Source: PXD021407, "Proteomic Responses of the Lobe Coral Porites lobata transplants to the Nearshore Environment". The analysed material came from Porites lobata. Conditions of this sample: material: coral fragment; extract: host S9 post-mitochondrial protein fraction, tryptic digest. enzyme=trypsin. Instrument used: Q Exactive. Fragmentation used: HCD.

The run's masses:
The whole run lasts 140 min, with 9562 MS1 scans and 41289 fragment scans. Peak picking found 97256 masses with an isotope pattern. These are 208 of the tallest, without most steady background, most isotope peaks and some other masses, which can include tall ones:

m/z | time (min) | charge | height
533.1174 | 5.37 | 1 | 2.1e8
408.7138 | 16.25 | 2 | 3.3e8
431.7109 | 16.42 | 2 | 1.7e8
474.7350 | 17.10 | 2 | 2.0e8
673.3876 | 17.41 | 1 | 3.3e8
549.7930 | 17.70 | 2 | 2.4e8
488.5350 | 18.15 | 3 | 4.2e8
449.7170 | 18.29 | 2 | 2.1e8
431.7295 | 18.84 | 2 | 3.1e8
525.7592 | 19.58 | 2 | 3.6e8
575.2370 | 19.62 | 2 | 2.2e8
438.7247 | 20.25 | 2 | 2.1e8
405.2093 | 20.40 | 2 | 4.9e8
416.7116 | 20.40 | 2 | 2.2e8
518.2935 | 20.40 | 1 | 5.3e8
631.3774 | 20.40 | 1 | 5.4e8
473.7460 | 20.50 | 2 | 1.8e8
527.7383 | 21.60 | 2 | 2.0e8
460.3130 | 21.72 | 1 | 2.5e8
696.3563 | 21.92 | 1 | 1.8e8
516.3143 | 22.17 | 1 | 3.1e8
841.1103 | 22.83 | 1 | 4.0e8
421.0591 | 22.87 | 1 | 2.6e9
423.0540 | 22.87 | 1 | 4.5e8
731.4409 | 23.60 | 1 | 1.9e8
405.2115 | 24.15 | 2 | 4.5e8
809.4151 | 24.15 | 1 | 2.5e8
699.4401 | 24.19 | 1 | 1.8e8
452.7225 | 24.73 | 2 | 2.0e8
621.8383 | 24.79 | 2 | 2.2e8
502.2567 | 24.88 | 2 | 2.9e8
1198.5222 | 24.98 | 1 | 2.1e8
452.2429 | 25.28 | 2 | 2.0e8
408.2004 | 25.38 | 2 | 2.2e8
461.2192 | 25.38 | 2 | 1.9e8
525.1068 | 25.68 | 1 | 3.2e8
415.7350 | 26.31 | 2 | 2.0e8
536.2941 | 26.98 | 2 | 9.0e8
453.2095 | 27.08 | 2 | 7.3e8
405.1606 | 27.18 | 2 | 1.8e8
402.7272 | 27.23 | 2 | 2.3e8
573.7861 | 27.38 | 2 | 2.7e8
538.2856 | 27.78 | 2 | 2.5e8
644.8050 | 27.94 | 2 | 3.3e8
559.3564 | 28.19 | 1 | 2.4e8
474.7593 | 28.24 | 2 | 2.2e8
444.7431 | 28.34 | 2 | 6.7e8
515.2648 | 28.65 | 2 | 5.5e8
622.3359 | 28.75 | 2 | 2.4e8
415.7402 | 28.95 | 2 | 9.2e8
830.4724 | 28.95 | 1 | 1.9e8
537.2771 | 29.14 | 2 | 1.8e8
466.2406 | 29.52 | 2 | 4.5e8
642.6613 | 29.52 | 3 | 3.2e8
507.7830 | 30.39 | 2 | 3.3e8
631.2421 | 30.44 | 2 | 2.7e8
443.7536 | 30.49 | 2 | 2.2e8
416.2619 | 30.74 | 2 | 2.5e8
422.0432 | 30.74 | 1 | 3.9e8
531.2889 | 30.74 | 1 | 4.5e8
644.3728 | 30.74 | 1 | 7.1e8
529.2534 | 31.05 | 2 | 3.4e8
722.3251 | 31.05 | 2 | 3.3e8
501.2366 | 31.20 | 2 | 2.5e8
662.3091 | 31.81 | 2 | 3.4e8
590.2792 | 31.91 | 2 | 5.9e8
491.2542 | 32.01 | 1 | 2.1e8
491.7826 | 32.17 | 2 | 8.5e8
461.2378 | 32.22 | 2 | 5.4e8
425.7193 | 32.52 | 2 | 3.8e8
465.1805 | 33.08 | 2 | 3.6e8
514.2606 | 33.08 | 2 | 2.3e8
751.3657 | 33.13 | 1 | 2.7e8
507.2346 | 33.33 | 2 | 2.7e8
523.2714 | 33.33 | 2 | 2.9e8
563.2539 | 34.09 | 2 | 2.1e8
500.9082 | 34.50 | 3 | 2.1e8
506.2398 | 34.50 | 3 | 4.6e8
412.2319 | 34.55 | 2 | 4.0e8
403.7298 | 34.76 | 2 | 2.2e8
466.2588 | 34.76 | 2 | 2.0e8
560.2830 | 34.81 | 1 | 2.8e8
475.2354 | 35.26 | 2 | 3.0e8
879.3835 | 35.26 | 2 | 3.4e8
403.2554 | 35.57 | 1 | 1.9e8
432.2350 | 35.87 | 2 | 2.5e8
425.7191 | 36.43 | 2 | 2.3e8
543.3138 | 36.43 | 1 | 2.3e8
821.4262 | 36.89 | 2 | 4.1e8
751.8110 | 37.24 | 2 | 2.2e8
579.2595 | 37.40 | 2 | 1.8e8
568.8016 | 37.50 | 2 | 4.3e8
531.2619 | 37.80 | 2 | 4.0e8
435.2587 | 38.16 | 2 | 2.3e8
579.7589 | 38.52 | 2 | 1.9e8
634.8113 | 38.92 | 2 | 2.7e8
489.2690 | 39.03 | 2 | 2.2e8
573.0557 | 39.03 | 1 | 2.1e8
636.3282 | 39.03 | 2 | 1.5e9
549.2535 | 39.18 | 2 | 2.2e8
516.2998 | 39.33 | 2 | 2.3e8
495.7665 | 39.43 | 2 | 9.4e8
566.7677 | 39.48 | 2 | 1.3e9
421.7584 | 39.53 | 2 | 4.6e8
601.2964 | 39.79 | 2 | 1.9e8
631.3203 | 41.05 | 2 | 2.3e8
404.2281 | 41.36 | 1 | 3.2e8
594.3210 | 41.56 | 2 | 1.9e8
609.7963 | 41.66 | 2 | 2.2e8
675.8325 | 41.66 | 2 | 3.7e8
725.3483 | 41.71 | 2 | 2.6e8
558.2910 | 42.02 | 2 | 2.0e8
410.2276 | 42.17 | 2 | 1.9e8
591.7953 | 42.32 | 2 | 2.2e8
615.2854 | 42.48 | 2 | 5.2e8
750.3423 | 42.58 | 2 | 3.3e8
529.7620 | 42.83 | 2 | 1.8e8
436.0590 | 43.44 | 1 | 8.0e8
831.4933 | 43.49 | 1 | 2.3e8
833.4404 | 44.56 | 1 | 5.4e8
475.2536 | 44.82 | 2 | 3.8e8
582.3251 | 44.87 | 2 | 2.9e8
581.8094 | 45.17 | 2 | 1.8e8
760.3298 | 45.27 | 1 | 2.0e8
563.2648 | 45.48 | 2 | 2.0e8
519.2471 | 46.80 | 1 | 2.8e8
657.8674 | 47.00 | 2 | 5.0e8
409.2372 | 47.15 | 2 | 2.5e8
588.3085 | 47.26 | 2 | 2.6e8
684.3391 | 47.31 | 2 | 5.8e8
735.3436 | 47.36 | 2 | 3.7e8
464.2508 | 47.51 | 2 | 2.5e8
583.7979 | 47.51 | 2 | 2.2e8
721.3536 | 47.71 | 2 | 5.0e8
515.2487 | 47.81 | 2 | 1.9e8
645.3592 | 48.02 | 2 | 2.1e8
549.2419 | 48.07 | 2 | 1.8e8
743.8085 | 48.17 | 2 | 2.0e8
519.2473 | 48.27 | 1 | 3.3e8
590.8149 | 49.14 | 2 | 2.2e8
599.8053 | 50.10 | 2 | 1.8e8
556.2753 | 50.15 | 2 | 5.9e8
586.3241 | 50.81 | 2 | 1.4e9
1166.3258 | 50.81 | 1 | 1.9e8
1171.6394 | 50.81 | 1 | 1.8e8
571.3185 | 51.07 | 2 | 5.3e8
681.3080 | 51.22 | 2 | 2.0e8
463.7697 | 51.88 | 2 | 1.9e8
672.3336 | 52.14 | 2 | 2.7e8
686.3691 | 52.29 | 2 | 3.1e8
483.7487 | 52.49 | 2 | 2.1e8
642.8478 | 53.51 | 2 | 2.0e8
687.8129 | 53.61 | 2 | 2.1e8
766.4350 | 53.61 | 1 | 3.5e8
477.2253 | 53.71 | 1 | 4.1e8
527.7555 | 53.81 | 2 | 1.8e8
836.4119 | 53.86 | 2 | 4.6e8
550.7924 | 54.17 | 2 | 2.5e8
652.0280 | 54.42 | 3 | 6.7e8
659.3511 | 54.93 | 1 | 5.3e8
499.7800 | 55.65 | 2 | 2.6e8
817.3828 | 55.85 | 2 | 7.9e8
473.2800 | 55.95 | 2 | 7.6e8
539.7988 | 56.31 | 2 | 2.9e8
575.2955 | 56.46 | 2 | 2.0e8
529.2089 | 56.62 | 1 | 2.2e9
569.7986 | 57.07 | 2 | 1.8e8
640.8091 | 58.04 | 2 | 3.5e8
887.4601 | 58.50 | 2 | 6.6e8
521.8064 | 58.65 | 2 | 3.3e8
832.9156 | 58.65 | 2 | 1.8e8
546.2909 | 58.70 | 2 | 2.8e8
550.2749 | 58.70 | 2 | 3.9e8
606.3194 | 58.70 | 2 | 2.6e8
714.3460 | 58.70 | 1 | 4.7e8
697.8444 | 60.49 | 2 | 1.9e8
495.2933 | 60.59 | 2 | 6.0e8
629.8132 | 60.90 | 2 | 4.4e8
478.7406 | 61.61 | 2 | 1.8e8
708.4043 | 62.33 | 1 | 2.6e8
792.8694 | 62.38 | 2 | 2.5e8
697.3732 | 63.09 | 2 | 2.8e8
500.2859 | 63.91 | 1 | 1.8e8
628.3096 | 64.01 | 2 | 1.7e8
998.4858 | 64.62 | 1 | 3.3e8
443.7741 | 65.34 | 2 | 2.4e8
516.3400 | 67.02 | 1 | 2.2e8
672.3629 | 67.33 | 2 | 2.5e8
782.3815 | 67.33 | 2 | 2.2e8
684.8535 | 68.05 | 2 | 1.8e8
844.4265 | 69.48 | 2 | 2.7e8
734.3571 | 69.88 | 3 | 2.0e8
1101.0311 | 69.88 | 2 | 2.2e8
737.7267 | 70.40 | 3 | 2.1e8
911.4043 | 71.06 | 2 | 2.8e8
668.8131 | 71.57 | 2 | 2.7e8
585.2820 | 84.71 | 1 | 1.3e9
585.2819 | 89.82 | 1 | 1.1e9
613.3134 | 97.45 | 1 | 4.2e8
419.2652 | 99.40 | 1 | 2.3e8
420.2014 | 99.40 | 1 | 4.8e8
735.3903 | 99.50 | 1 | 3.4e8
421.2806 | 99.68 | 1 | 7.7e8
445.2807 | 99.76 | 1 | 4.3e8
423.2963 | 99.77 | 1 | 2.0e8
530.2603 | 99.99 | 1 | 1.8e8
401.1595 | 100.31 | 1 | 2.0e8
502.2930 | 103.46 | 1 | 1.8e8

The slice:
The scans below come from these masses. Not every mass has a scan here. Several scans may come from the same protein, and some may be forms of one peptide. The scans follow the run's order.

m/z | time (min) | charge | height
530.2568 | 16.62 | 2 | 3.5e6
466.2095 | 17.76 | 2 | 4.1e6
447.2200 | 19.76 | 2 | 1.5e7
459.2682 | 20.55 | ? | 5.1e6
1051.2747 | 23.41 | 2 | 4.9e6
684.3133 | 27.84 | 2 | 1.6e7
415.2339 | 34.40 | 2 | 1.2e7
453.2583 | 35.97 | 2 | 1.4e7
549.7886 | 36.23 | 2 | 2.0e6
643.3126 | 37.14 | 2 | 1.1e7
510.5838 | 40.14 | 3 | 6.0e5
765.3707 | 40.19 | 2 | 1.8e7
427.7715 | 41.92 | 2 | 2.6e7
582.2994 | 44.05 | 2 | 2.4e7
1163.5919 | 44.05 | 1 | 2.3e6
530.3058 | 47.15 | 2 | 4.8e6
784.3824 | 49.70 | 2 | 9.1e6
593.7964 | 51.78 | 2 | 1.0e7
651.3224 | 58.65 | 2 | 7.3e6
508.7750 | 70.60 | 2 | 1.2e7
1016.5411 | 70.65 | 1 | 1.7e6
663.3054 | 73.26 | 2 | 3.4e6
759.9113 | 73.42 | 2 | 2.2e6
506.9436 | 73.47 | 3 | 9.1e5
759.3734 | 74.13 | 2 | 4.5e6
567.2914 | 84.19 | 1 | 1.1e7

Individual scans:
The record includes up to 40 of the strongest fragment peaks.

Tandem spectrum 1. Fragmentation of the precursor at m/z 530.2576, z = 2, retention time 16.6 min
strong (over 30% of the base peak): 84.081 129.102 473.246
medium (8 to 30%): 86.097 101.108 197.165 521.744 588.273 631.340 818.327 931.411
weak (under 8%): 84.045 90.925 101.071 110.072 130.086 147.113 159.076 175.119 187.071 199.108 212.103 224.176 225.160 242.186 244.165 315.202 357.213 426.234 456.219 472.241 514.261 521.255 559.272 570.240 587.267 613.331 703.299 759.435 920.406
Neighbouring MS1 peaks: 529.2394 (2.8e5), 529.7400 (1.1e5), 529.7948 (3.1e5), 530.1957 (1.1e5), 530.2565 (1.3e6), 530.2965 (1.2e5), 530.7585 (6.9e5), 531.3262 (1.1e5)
Ions assigned:
imm K-NH3 84.081
imm L/I 86.097
a1 101.108
y1 175.119
internal-PN 212.103
b2-H2O 224.176
b2-NH3 225.160
b2 242.186
b3 357.213
y4-NH3 456.219
b4 472.241
y4 473.246
parent-H2O 2+ 521.255
parent-NH3 2+ 521.744
a5 559.272
b5-NH3 570.240
b5 587.267
y5 588.273
y6 703.299
y7 818.327
y8 931.411
Proposed peptide: KIDDDPNSR
Confidence: 0.99
Protein: NTR domain-containing protein (PLOB_00000669, A0ABN8N6Q1)

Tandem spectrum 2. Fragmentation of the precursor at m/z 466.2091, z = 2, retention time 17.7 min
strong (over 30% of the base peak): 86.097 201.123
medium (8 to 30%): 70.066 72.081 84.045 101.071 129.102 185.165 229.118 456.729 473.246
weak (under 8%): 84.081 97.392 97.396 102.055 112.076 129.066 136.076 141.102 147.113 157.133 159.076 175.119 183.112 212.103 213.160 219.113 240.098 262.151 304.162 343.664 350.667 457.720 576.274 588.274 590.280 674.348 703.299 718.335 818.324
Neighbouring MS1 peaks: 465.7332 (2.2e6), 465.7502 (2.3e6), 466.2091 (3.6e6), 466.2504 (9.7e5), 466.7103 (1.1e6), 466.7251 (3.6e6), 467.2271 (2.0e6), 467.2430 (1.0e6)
Relative to scan 1, the neutral mass is about 128.10 Da lighter. The peaks in common include that scan's y1, y4, y5, y6 and y7. Moved by the same mass: scan 1's b3 to 229.118 (b2 here).
Ions assigned:
imm P 70.066
imm L/I 86.097
y1 175.119
a2 201.123
internal-PN 212.103
b2 229.118
y2 262.151
y4 473.246
y5 588.274
y6 703.299
y7 818.324
Proposed peptide: IDDDPNSR
Confidence: 0.95
Protein: NTR domain-containing protein (PLOB_00000669, A0ABN8N6Q1)

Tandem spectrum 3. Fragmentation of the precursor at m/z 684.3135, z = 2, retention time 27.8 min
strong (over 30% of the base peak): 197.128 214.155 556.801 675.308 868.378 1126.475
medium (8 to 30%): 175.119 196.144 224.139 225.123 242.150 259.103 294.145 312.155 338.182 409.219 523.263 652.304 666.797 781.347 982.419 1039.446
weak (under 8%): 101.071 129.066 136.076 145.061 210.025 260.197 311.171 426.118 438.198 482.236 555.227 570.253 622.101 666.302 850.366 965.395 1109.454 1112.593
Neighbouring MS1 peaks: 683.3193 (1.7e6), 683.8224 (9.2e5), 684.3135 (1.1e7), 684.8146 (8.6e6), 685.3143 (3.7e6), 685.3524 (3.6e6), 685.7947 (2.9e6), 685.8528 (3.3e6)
Ions assigned:
a1 101.071
imm Y 136.076
internal-SG 145.061
y1 175.119
a2 214.155
b2-H2O 224.139
b2-NH3 225.123
b2 242.150
internal-SGN 259.103
b3-H2O 311.171
b3-NH3 312.155
y2 338.182
y3 409.219
b5-H2O 482.236
y4 523.263
y10-NH3 2+ 555.227
b6-NH3 570.253
y5 652.304
parent-H2O 2+ 675.308
y6 781.347
y7-H2O 850.366
y7 868.378
y8-NH3 965.395
y8 982.419
y9 1039.446
y10-NH3 1109.454
y10 1126.475
Proposed peptide: QLSGNSEENAYR
Confidence: 0.99
Protein: NTR domain-containing protein (PLOB_00000669, A0ABN8N6Q1)

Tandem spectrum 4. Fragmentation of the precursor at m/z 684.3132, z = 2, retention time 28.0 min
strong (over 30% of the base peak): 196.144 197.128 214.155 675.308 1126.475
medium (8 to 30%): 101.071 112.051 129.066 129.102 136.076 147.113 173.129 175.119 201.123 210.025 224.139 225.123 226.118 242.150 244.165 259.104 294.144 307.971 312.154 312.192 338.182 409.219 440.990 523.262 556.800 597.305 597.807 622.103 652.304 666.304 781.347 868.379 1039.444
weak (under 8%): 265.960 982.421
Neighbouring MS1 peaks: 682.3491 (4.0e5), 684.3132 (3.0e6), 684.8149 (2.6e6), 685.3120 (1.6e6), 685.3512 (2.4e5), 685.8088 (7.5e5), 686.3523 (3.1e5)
Same precursor as scan 3 and at about the same time. The peaks in common include that scan's y3, y4, y5, y6, y7, y8, y9 and y10.
Ions assigned:
a1 101.071
imm Y 136.076
internal-LS-CO 173.129
y1 175.119
internal-LS 201.123
a2 214.155
b2-H2O 224.139
b2-NH3 225.123
b2 242.150
internal-SGN 259.104
b3-NH3 312.154
y2 338.182
y3 409.219
y4 523.262
y5 652.304
parent-H2O 2+ 675.308
y6 781.347
y7 868.379
y8 982.421
y9 1039.444
y10 1126.475
Proposed peptide: QLSGNSEENAYR
Confidence: 0.99
Protein: NTR domain-containing protein (PLOB_00000669, A0ABN8N6Q1)

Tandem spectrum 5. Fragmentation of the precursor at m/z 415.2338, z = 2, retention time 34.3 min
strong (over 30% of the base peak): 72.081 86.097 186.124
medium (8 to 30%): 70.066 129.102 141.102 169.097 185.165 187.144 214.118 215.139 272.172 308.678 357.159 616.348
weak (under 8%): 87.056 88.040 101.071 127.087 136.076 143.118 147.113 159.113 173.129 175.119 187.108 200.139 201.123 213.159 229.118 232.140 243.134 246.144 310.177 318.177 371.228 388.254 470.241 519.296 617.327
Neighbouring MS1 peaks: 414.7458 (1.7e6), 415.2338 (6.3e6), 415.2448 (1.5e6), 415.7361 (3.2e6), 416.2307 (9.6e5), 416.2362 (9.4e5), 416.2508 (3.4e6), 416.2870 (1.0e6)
Ions assigned:
imm P 70.066
imm V 72.081
imm L/I 86.097
a1 87.056
imm Q 101.071
y1-H2O 129.102
y1 147.113
a2 186.124
b2 214.118
y5 2+ 308.678
internal-PMQ 357.159
y3-NH3 371.228
y3 388.254
internal-PMQI 470.241
y4 519.296
y5 616.348
Proposed peptide: NVPMQIK
Confidence: 0.50
Protein: NTR domain-containing protein (PLOB_00000669, A0ABN8N6Q1), if the peptide is right

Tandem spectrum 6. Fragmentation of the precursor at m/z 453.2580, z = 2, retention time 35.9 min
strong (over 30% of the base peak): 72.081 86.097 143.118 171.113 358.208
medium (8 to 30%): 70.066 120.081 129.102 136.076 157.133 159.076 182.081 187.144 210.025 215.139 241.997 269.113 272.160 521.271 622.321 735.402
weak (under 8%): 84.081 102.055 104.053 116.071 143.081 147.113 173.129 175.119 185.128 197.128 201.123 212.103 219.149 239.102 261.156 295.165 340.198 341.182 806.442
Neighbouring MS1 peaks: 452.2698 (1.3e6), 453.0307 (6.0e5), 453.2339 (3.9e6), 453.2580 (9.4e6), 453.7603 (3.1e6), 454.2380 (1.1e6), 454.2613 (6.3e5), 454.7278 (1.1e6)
Ions assigned:
imm P 70.066
imm V 72.081
imm K-NH3 84.081
imm L/I 86.097
y1-H2O 129.102
imm Y 136.076
a2 143.118
y1 147.113
internal-AL-CO 157.133
b2 171.113
internal-AL 185.128
internal-LT-CO 187.144
internal-LT-H2O 197.128
internal-PN 212.103
internal-LT 215.139
y2 261.156
y3-H2O 340.198
y3-NH3 341.182
y3 358.208
y4 521.271
y5 622.321
y6 735.402
y7 806.442
Proposed peptide: VALTYPNK
Confidence: 0.99
Protein: NTR domain-containing protein (PLOB_00000669, A0ABN8N6Q1)

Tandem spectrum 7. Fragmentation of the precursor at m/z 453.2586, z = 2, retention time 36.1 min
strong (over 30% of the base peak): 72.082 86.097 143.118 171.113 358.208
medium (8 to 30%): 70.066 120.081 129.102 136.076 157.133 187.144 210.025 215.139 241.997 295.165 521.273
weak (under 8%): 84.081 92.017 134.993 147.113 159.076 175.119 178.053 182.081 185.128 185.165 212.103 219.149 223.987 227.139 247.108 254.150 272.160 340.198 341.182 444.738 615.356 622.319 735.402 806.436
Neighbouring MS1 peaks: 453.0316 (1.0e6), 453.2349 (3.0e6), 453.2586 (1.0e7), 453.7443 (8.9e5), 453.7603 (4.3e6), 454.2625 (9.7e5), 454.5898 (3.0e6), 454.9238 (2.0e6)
The same precursor as scan 6 and at about the same time. Recurring here: that scan's b2, y1, y3, y4, y5, y6 and y7.
Ions assigned:
imm P 70.066
imm V 72.082
imm K-NH3 84.081
imm L/I 86.097
y1-H2O 129.102
imm Y 136.076
a2 143.118
y1 147.113
internal-AL-CO 157.133
b2 171.113
internal-AL 185.128
internal-LT-CO 187.144
internal-PN 212.103
internal-LT 215.139
y3-H2O 340.198
y3-NH3 341.182
y3 358.208
y4 521.273
y5 622.319
y6 735.402
y7 806.436
Proposed peptide: VALTYPNK
Confidence: 0.99
Protein: NTR domain-containing protein (PLOB_00000669, A0ABN8N6Q1)

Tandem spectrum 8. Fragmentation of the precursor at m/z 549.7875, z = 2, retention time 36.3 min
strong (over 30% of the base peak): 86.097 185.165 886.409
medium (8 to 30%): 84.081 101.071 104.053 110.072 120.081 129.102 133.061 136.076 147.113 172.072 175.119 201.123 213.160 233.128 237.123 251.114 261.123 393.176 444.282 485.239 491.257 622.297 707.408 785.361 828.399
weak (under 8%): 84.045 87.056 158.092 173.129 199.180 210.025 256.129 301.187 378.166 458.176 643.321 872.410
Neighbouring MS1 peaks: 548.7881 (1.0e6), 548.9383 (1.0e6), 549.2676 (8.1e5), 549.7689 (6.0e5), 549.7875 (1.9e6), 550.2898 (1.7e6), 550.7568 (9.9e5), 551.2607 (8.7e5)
Ions assigned:
imm Q-NH3 84.045
imm L/I 86.097
imm Q 101.071
imm M 104.053
imm Y 136.076
y1-NH3 158.092
internal-VT-CO 173.129
y1 175.119
a2 185.165
internal-VT 201.123
b2 213.160
y4 491.257
y5 622.297
y6 785.361
y7 886.409
Proposed peptide: IVTYMTSQR
Confidence: 0.90
Protein: NTR domain-containing protein (PLOB_00000669, A0ABN8N6Q1)

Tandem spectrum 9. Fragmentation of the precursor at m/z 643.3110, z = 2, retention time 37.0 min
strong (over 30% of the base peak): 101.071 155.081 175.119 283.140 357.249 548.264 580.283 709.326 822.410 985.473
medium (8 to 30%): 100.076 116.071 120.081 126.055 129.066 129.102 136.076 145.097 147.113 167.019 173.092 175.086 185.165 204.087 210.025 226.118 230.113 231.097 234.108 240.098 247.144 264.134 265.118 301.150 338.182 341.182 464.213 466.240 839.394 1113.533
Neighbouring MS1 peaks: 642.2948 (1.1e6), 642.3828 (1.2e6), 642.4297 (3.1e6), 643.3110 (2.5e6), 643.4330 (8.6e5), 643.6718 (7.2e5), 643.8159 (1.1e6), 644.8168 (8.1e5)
Ions assigned:
imm Q 101.071
imm Y 136.076
a2 145.097
b2-H2O 155.081
b2 173.092
y1 175.119
internal-TQ 230.113
b3-H2O 283.140
b3 301.150
y2 338.182
b4 464.213
y3 466.240
y8-H2O 2+ 548.264
y4 580.283
y5 709.326
y6 822.410
y7 985.473
y8 1113.533
Proposed peptide: ATQYLENQYR
Confidence: 0.99
Protein: NTR domain-containing protein (PLOB_00000669, A0ABN8N6Q1)

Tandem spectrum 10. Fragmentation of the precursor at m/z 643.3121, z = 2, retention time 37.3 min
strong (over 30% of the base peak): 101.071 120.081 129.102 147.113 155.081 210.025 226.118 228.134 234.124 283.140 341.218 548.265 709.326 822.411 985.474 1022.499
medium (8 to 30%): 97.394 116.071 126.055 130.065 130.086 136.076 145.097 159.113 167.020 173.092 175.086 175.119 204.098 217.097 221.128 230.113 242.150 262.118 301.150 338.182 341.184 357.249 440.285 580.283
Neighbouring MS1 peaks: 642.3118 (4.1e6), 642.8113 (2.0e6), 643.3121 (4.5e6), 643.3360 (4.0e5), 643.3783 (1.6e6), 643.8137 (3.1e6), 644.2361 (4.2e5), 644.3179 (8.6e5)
The same precursor as scan 9 and at about the same time. The peaks in common include scan 9's b2, b3, y1, y2, y4, y5, y6 and y7.
Ions assigned:
imm Q 101.071
imm Y 136.076
a2 145.097
b2-H2O 155.081
b2 173.092
y1 175.119
b3-H2O 283.140
b3 301.150
y2 338.182
y8-H2O 2+ 548.265
y4 580.283
y5 709.326
y6 822.411
y7 985.474
Proposed peptide: ATQYLENQYR
Confidence: 0.99
Protein: NTR domain-containing protein (PLOB_00000669, A0ABN8N6Q1)

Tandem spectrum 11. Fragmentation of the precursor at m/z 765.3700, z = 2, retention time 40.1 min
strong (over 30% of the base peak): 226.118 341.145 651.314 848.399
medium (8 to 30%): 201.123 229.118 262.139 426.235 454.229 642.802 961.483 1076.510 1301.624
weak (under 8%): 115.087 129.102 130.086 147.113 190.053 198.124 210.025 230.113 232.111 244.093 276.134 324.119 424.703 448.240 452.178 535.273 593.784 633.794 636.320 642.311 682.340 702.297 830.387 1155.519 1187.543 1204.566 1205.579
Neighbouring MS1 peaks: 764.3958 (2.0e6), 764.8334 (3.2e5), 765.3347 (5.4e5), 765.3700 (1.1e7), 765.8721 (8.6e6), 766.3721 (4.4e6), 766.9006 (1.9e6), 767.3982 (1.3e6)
Ions assigned:
y1-H2O 129.102
y1-NH3 130.086
y1 147.113
internal-PQ-CO 198.124
a2 201.123
internal-PQ 226.118
b2 229.118
internal-QD 244.093
y2 262.139
internal-PQD 341.145
y8 2+ 424.703
a4 426.235
y4 448.240
b4 454.229
y5 535.273
y11-H2O 2+ 593.784
y6 636.320
y12-H2O 2+ 642.311
y12-NH3 2+ 642.802
y12 2+ 651.314
b6 682.340
y8-H2O 830.387
y8 848.399
y9 961.483
y10 1076.510
y11-NH3 1187.543
y11 1204.566
y11 M+1 1205.579
y12 1301.624
Proposed peptide: VEPQDLPDTSSVDK
Confidence: 0.99
Protein: NTR domain-containing protein (PLOB_00000669, A0ABN8N6Q1)

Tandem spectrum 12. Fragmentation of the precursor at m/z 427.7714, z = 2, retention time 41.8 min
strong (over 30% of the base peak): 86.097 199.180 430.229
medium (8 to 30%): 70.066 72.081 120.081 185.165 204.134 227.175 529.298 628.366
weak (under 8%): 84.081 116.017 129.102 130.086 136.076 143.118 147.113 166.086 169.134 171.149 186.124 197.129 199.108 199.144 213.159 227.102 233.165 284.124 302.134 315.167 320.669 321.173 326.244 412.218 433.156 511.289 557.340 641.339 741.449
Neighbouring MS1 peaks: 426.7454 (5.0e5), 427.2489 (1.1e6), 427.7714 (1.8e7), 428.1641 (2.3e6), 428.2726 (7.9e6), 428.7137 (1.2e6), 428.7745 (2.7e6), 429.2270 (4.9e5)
Ions assigned:
imm P 70.066
imm V 72.081
imm K-NH3 84.081
imm L/I 86.097
y1-H2O 129.102
y1-NH3 130.086
y1 147.113
internal-VP-CO 169.134
internal-VV-CO 171.149
internal-LV-CO 185.165
y2-H2O 186.124
internal-VP 197.129
internal-PE-CO 199.108
internal-VV 199.144
a2 199.180
y2 204.134
internal-LV 213.159
internal-PE 227.102
b2 227.175
internal-PEG 284.124
y3-H2O 315.167
b3 326.244
y4-H2O 412.218
y4 430.229
y5-H2O 511.289
y5 529.298
y6 628.366
y7 741.449
Proposed peptide: LLVVPEGK
Confidence: 0.99
Protein: NTR domain-containing protein (PLOB_00000669, A0ABN8N6Q1)

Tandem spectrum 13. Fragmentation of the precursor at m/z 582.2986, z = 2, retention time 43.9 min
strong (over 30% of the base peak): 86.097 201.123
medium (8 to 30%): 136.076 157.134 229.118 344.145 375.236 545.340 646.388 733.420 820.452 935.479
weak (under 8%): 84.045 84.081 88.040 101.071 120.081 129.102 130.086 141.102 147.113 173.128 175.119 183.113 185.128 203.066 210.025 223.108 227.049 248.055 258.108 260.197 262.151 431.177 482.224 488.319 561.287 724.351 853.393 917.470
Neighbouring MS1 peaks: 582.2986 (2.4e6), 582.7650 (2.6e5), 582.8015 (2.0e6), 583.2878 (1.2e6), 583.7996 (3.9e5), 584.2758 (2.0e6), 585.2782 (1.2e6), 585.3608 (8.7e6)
Ions assigned:
imm L/I 86.097
a1 88.040
y1 175.119
a2 201.123
internal-DS 203.066
b2 229.118
y2 262.151
b3 344.145
y3 375.236
b4 431.177
y4 488.319
y5 545.340
y6 646.388
y7 733.420
y8 820.452
y9-H2O 917.470
y9 935.479
Proposed peptide: DLDSSTGIISR
Confidence: 0.99
Protein: NTR domain-containing protein (PLOB_00000669, A0ABN8N6Q1)

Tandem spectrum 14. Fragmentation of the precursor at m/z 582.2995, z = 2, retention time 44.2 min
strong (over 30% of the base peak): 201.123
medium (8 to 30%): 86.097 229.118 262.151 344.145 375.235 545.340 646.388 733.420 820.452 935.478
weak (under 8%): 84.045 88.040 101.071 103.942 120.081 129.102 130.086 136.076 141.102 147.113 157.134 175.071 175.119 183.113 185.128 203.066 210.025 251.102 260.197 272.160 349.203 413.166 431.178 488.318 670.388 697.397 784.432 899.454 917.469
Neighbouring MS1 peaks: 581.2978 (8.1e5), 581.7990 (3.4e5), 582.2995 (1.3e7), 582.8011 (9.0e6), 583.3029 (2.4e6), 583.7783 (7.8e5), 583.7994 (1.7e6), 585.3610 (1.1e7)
Same precursor as scan 13 and at about the same time. Recurring here: scan 13's y2, y3, y4, y5, y6, y7, y8 and y9.
Ions assigned:
imm L/I 86.097
a1 88.040
internal-SS 175.071
y1 175.119
a2 201.123
internal-DS 203.066
b2 229.118
y2 262.151
internal-TGI 272.160
b3 344.145
y3 375.235
b4-H2O 413.166
b4 431.178
y4 488.318
y5 545.340
y6 646.388
y7 733.420
y8 820.452
y9-H2O 917.469
y9 935.478
Proposed peptide: DLDSSTGIISR
Confidence: 0.99
Protein: NTR domain-containing protein (PLOB_00000669, A0ABN8N6Q1)

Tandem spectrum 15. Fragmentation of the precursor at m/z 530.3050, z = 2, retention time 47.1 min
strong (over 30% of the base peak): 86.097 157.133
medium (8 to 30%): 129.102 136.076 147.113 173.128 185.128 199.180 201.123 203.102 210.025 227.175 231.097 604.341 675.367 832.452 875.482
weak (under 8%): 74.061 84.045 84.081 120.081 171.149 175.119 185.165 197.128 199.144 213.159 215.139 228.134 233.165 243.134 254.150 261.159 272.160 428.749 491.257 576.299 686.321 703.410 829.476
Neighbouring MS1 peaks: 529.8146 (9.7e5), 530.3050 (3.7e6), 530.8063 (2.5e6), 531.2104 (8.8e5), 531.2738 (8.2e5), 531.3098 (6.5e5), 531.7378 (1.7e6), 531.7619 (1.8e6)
Ions assigned:
imm E-H2O 84.045
imm K-NH3 84.081
imm L/I 86.097
y1-H2O 129.102
y1 147.113
a2 157.133
internal-LS-CO 173.128
b2 185.128
internal-LV-CO 185.165
internal-LS 201.123
internal-LV 213.159
b3-H2O 254.150
b3 272.160
y5 576.299
y6 675.367
y8 875.482
Proposed peptide: ALSLVNSVEK
Confidence: 0.99
Protein: NTR domain-containing protein (PLOB_00000669, A0ABN8N6Q1)

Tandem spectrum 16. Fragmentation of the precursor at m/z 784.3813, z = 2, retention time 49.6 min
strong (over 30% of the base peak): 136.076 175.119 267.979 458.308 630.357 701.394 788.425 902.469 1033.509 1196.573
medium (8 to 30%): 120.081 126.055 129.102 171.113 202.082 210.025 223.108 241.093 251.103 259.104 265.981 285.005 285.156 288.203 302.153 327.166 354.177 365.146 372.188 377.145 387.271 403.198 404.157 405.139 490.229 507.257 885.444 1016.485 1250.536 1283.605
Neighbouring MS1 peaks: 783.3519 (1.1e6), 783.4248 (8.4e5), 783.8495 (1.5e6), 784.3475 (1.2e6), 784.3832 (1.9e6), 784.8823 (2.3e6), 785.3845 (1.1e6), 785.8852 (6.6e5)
Ions assigned:
imm Y 136.076
b2 171.113
y1 175.119
internal-NS 202.082
internal-SY-CO 223.108
internal-GNS-H2O 241.093
internal-SY 251.103
internal-GNS 259.104
b3 285.156
y2 288.203
b4-H2O 354.177
internal-NSY 365.146
b4 372.188
y3 387.271
internal-MNSA 404.157
y4 458.308
y6 630.357
y7 701.394
y8 788.425
y9-NH3 885.444
y9 902.469
y10-NH3 1016.485
y10 1033.509
y11 1196.573
y12 1283.605
Proposed peptide: IGNSYMNSAGDAVIR
Confidence: 0.99
Protein: NTR domain-containing protein (PLOB_00000669, A0ABN8N6Q1)

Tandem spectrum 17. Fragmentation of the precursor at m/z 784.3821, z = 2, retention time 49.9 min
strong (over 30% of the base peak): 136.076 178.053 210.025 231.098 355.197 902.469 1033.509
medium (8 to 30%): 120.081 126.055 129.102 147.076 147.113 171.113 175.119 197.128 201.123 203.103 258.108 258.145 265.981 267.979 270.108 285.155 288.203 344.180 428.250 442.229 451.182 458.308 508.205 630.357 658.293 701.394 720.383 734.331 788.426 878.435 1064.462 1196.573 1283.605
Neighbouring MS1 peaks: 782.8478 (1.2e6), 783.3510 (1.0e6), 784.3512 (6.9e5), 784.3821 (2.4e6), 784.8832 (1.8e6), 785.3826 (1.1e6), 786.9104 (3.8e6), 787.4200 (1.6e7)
The same precursor as scan 16 and at about the same time. The peaks in common include that scan's y4, y6, y7, y8, y9, y10, y11 and y12.
Ions assigned:
imm Y 136.076
b2 171.113
y1 175.119
b3 285.155
y2 288.203
y4 458.308
y6 630.357
y7 701.394
y8 788.426
y9 902.469
y10 1033.509
y11 1196.573
y12 1283.605
Proposed peptide: IGNSYMNSAGDAVIR
Confidence: 0.99
Protein: NTR domain-containing protein (PLOB_00000669, A0ABN8N6Q1)

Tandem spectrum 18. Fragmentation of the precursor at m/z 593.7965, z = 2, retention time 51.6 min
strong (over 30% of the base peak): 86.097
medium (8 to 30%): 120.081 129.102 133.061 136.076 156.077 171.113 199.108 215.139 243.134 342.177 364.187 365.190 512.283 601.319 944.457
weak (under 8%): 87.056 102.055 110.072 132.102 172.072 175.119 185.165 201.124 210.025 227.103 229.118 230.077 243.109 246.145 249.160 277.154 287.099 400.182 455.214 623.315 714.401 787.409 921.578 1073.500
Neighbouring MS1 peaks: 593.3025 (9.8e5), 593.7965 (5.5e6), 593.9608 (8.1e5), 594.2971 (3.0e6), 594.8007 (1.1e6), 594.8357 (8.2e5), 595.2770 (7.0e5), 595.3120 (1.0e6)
Ions assigned:
imm L/I 86.097
imm E 102.055
y1-H2O 129.102
internal-PE-CO 199.108
internal-DL-CO 201.124
a2 215.139
internal-PE 227.103
internal-DL 229.118
b2 243.134
internal-DLPE 455.214
y5 601.319
y6 714.401
y8 944.457
y9 1073.500
Proposed peptide: LEDDLPELDK
Confidence: 0.90
Protein: NTR domain-containing protein (PLOB_00000669, A0ABN8N6Q1)

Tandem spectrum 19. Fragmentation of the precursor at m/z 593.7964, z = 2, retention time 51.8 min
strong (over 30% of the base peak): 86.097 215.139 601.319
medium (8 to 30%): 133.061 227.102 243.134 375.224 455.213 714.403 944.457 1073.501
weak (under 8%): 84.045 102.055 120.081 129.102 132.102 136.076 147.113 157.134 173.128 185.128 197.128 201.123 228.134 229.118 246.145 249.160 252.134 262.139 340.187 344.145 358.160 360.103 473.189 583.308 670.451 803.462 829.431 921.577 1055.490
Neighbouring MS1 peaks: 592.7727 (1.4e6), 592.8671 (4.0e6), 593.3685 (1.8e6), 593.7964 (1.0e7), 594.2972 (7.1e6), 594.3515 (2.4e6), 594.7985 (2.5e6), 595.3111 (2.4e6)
Same precursor as scan 18 and at about the same time. The peaks in common include scan 18's b2, y5, y6, y8 and y9.
Ions assigned:
imm E-H2O 84.045
imm L/I 86.097
imm E 102.055
y1-H2O 129.102
y1 147.113
internal-DL-CO 201.123
a2 215.139
internal-PE 227.102
internal-DL 229.118
b2 243.134
y2 262.139
internal-LPE 340.187
internal-DDL 344.145
b3 358.160
internal-EDD 360.103
y3 375.224
internal-DLPE 455.213
b4 473.189
y5-H2O 583.308
y5 601.319
y6 714.403
y7 829.431
y8 944.457
y9-H2O 1055.490
y9 1073.501
Proposed peptide: LEDDLPELDK
Confidence: 0.99
Protein: NTR domain-containing protein (PLOB_00000669, A0ABN8N6Q1)

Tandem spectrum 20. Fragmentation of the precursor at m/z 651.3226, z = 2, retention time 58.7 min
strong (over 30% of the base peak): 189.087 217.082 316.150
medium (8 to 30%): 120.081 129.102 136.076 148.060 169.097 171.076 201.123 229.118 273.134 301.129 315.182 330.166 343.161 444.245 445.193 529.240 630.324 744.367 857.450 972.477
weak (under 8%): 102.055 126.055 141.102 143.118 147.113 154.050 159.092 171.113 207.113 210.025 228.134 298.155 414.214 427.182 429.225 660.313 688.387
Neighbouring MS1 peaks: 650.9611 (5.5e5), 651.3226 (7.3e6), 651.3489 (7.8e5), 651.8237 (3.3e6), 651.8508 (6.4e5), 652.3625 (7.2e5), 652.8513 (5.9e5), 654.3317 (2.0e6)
Ions assigned:
imm E 102.055
internal-PA-CO 141.102
y1 148.060
imm W 159.092
internal-PA 169.097
a2 189.087
internal-LD-CO 201.123
b2 217.082
internal-IN 228.134
internal-LD 229.118
internal-NW-CO 273.134
internal-NW 301.129
internal-WK 315.182
y3 316.150
b3 330.166
internal-DIN 343.161
internal-INW 414.214
b4-H2O 427.182
y7 2+ 429.225
y4 444.245
b4 445.193
internal-DINW 529.240
y5 630.324
y6 744.367
y7 857.450
y8 972.477
Proposed peptide: SELDINWKPAE
Confidence: 0.99
Protein: NTR domain-containing protein (PLOB_00000669, A0ABN8N6Q1)

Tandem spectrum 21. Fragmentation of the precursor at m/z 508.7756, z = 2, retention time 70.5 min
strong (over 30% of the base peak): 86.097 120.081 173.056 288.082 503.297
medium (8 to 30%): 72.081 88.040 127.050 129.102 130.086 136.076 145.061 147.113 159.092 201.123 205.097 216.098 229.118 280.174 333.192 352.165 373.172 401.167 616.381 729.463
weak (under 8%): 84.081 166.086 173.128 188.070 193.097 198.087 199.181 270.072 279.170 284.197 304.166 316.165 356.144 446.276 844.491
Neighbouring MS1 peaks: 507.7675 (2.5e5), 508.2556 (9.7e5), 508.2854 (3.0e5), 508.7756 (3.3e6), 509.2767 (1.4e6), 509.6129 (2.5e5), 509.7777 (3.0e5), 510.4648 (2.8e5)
Ions assigned:
imm K-NH3 84.081
imm L/I 86.097
a1 88.040
y1-H2O 129.102
y1-NH3 130.086
a2 145.061
y1 147.113
imm W 159.092
b2 173.056
internal-DL-CO 201.123
internal-DL 229.118
b3-H2O 270.072
internal-LIG 284.197
b3 288.082
y2-NH3 316.165
y2 333.192
a4 373.172
b4 401.167
y3 446.276
y4 503.297
y5 616.381
y6 729.463
y7 844.491
Proposed peptide: DGDLIGLWK
Confidence: 0.99
Protein: NTR domain-containing protein (PLOB_00000669, A0ABN8N6Q1)

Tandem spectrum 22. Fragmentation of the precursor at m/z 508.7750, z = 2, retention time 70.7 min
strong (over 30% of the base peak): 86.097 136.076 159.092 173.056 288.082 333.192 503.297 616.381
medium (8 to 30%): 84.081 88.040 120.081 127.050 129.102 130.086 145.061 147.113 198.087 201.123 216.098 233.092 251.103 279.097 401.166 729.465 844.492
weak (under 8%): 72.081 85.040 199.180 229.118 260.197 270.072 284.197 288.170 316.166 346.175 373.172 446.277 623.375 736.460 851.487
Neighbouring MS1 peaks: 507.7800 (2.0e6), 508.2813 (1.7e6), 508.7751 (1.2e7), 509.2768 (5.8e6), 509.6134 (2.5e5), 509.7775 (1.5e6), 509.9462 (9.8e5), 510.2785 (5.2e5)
The same precursor as scan 21 and at about the same time. Recurring here: that scan's b4, y1, y2, y3, y4, y5, y6 and y7.
Ions assigned:
imm K-NH3 84.081
imm L/I 86.097
a1 88.040
y1-H2O 129.102
y1-NH3 130.086
a2 145.061
y1 147.113
imm W 159.092
b2 173.056
internal-DL-CO 201.123
internal-DL 229.118
b3-H2O 270.072
internal-LIG 284.197
b3 288.082
y2-NH3 316.166
y2 333.192
a4 373.172
b4 401.166
y3 446.277
y4 503.297
y5 616.381
y6 729.465
y7 844.492
Proposed peptide: DGDLIGLWK
Confidence: 0.99
Protein: NTR domain-containing protein (PLOB_00000669, A0ABN8N6Q1)

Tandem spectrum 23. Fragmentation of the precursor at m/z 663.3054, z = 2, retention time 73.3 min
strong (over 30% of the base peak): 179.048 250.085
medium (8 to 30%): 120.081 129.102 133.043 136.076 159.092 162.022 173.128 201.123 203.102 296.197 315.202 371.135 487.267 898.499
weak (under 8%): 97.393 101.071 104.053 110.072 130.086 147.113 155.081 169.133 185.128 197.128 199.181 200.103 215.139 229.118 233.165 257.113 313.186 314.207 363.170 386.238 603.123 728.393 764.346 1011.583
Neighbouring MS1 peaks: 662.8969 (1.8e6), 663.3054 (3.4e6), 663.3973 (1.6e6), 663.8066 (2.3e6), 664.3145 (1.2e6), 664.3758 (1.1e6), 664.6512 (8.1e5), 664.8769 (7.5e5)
Ions assigned:
imm Q 101.071
imm F 120.081
imm C(cam) 133.043
y1 179.048
b2 203.102
y2 250.085
internal-AQL 313.186
y3 363.170
b7 764.346
Proposed peptide: TTLDDFAAQLAC[Carbamidomethyl]
Confidence: 0.90
Protein: NTR domain-containing protein (PLOB_00000669, A0ABN8N6Q1)

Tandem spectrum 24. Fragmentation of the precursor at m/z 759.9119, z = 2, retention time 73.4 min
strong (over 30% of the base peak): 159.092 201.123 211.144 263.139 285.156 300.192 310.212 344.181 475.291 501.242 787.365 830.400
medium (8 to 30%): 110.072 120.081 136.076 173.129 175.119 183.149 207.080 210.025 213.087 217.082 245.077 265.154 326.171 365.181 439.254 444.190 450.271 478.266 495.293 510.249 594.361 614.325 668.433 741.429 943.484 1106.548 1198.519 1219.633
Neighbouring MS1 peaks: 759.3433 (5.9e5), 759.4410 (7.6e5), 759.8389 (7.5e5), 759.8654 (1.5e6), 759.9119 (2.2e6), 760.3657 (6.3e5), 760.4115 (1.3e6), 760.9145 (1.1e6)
Ions assigned:
imm Y 136.076
a2 173.129
y1 175.119
b2 201.123
b3 300.192
y4 501.242
y5 614.325
y7 830.400
y8 943.484
y9 1106.548
y10 1219.633
Proposed peptide: SLVLYLSEIPNDR
Confidence: 0.99
Protein: NTR domain-containing protein (PLOB_00000669, A0ABN8N6Q1)

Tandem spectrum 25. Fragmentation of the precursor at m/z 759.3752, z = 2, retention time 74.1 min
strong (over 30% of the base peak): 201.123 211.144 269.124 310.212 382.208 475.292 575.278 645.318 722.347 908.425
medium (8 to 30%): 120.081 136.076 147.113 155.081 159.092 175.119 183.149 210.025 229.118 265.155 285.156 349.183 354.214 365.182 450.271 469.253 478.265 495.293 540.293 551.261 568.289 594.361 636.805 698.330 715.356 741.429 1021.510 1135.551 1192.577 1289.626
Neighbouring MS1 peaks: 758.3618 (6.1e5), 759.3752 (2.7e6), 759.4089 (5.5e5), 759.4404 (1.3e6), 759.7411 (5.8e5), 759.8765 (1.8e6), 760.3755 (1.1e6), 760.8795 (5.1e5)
Ions assigned:
imm F 120.081
internal-PG 155.081
imm W 159.092
y1 175.119
internal-LP-CO 183.149
a2 201.123
internal-LP 211.144
b2 229.118
internal-PGN 269.124
internal-GNL 285.156
y3 349.183
b4-H2O 365.182
internal-LPGN 382.208
internal-PGNLW 568.289
y5 575.278
y11-NH3 2+ 636.805
y11 2+ 645.318
internal-PGNLWF 715.356
y6 722.347
y7 908.425
y8 1021.510
y9 1135.551
y10 1192.577
y11 1289.626
Proposed peptide: DLPGNLWFPESSR
Confidence: 0.99
Protein: NTR domain-containing protein (PLOB_00000669, A0ABN8N6Q1)

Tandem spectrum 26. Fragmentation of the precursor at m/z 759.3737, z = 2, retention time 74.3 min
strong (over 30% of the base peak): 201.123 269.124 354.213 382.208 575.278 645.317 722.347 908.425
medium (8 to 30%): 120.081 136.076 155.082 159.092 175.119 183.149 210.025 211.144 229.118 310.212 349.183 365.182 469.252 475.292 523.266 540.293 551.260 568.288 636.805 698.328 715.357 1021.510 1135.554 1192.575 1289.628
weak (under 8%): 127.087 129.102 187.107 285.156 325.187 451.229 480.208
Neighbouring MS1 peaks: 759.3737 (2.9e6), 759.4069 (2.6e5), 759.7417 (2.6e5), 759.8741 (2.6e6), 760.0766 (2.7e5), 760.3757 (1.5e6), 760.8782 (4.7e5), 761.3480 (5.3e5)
Same precursor as scan 25 and at about the same time. The peaks in common include that scan's y5, y6, y7, y8, y9, y10, y11 and y11 2+.
Ions assigned:
imm F 120.081
internal-PG-CO 127.087
internal-PG 155.082
imm W 159.092
y1 175.119
internal-LP-CO 183.149
a2 201.123
internal-LP 211.144
b2 229.118
internal-PGN 269.124
internal-GNL 285.156
y3 349.183
b4-H2O 365.182
internal-LPGN 382.208
b5-NH3 480.208
internal-PGNLW 568.288
y5 575.278
y11-NH3 2+ 636.805
y11 2+ 645.317
internal-PGNLWF 715.357
y6 722.347
y7 908.425
y8 1021.510
y9 1135.554
y10 1192.575
y11 1289.628
Proposed peptide: DLPGNLWFPESSR
Confidence: 0.99
Protein: NTR domain-containing protein (PLOB_00000669, A0ABN8N6Q1)

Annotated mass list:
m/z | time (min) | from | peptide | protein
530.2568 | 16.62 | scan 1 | KIDDDPNSR | NTR domain-containing protein (A0ABN8N6Q1)
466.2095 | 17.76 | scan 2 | IDDDPNSR | NTR domain-containing protein (A0ABN8N6Q1)
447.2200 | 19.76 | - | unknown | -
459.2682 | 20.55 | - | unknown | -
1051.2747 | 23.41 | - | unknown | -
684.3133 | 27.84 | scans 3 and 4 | QLSGNSEENAYR | NTR domain-containing protein (A0ABN8N6Q1)
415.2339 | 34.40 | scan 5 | NVPMQIK (uncertain) | NTR domain-containing protein (A0ABN8N6Q1), if the peptide is right
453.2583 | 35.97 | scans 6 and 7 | VALTYPNK | NTR domain-containing protein (A0ABN8N6Q1)
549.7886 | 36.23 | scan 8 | IVTYMTSQR | NTR domain-containing protein (A0ABN8N6Q1)
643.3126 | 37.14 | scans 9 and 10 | ATQYLENQYR | NTR domain-containing protein (A0ABN8N6Q1)
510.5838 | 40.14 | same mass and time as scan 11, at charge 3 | VEPQDLPDTSSVDK | NTR domain-containing protein (A0ABN8N6Q1)
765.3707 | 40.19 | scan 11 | VEPQDLPDTSSVDK | NTR domain-containing protein (A0ABN8N6Q1)
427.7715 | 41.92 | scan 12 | LLVVPEGK | NTR domain-containing protein (A0ABN8N6Q1)
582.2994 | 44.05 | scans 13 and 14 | DLDSSTGIISR | NTR domain-containing protein (A0ABN8N6Q1)
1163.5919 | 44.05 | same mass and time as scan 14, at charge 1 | DLDSSTGIISR | NTR domain-containing protein (A0ABN8N6Q1)
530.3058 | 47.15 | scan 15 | ALSLVNSVEK | NTR domain-containing protein (A0ABN8N6Q1)
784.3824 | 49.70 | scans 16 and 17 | IGNSYMNSAGDAVIR | NTR domain-containing protein (A0ABN8N6Q1)
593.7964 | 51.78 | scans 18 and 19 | LEDDLPELDK | NTR domain-containing protein (A0ABN8N6Q1)
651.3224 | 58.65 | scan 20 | SELDINWKPAE | NTR domain-containing protein (A0ABN8N6Q1)
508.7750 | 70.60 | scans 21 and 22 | DGDLIGLWK | NTR domain-containing protein (A0ABN8N6Q1)
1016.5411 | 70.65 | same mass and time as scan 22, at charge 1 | DGDLIGLWK | NTR domain-containing protein (A0ABN8N6Q1)
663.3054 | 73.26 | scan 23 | TTLDDFAAQLAC[Carbamidomethyl] | NTR domain-containing protein (A0ABN8N6Q1)
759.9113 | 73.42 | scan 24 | SLVLYLSEIPNDR | NTR domain-containing protein (A0ABN8N6Q1)
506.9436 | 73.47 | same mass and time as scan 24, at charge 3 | SLVLYLSEIPNDR | NTR domain-containing protein (A0ABN8N6Q1)
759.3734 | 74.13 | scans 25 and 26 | DLPGNLWFPESSR | NTR domain-containing protein (A0ABN8N6Q1)
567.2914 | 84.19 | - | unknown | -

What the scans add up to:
- Scans 1, 2, 3, 4, 6, 7, 8, 9, 10, 11, 12, 13, 14, 15, 16, 17, 18, 19, 20, 21, 22, 23, 24, 25 and 26: 17 peptides of NTR domain-containing protein (PLOB_00000669, A0ABN8N6Q1). These scans cover residues 88-101, 182-192, 308-320, 371-378, 404-412, 921-935, 937-944, 1067-1078, 1200-1209, 1223-1232, 1285-1293, 1332-1342, 1525-1534, 1541-1553, 1676-1684 and 1731-1742 of its 1742 residues. Scan 5 may belong here too.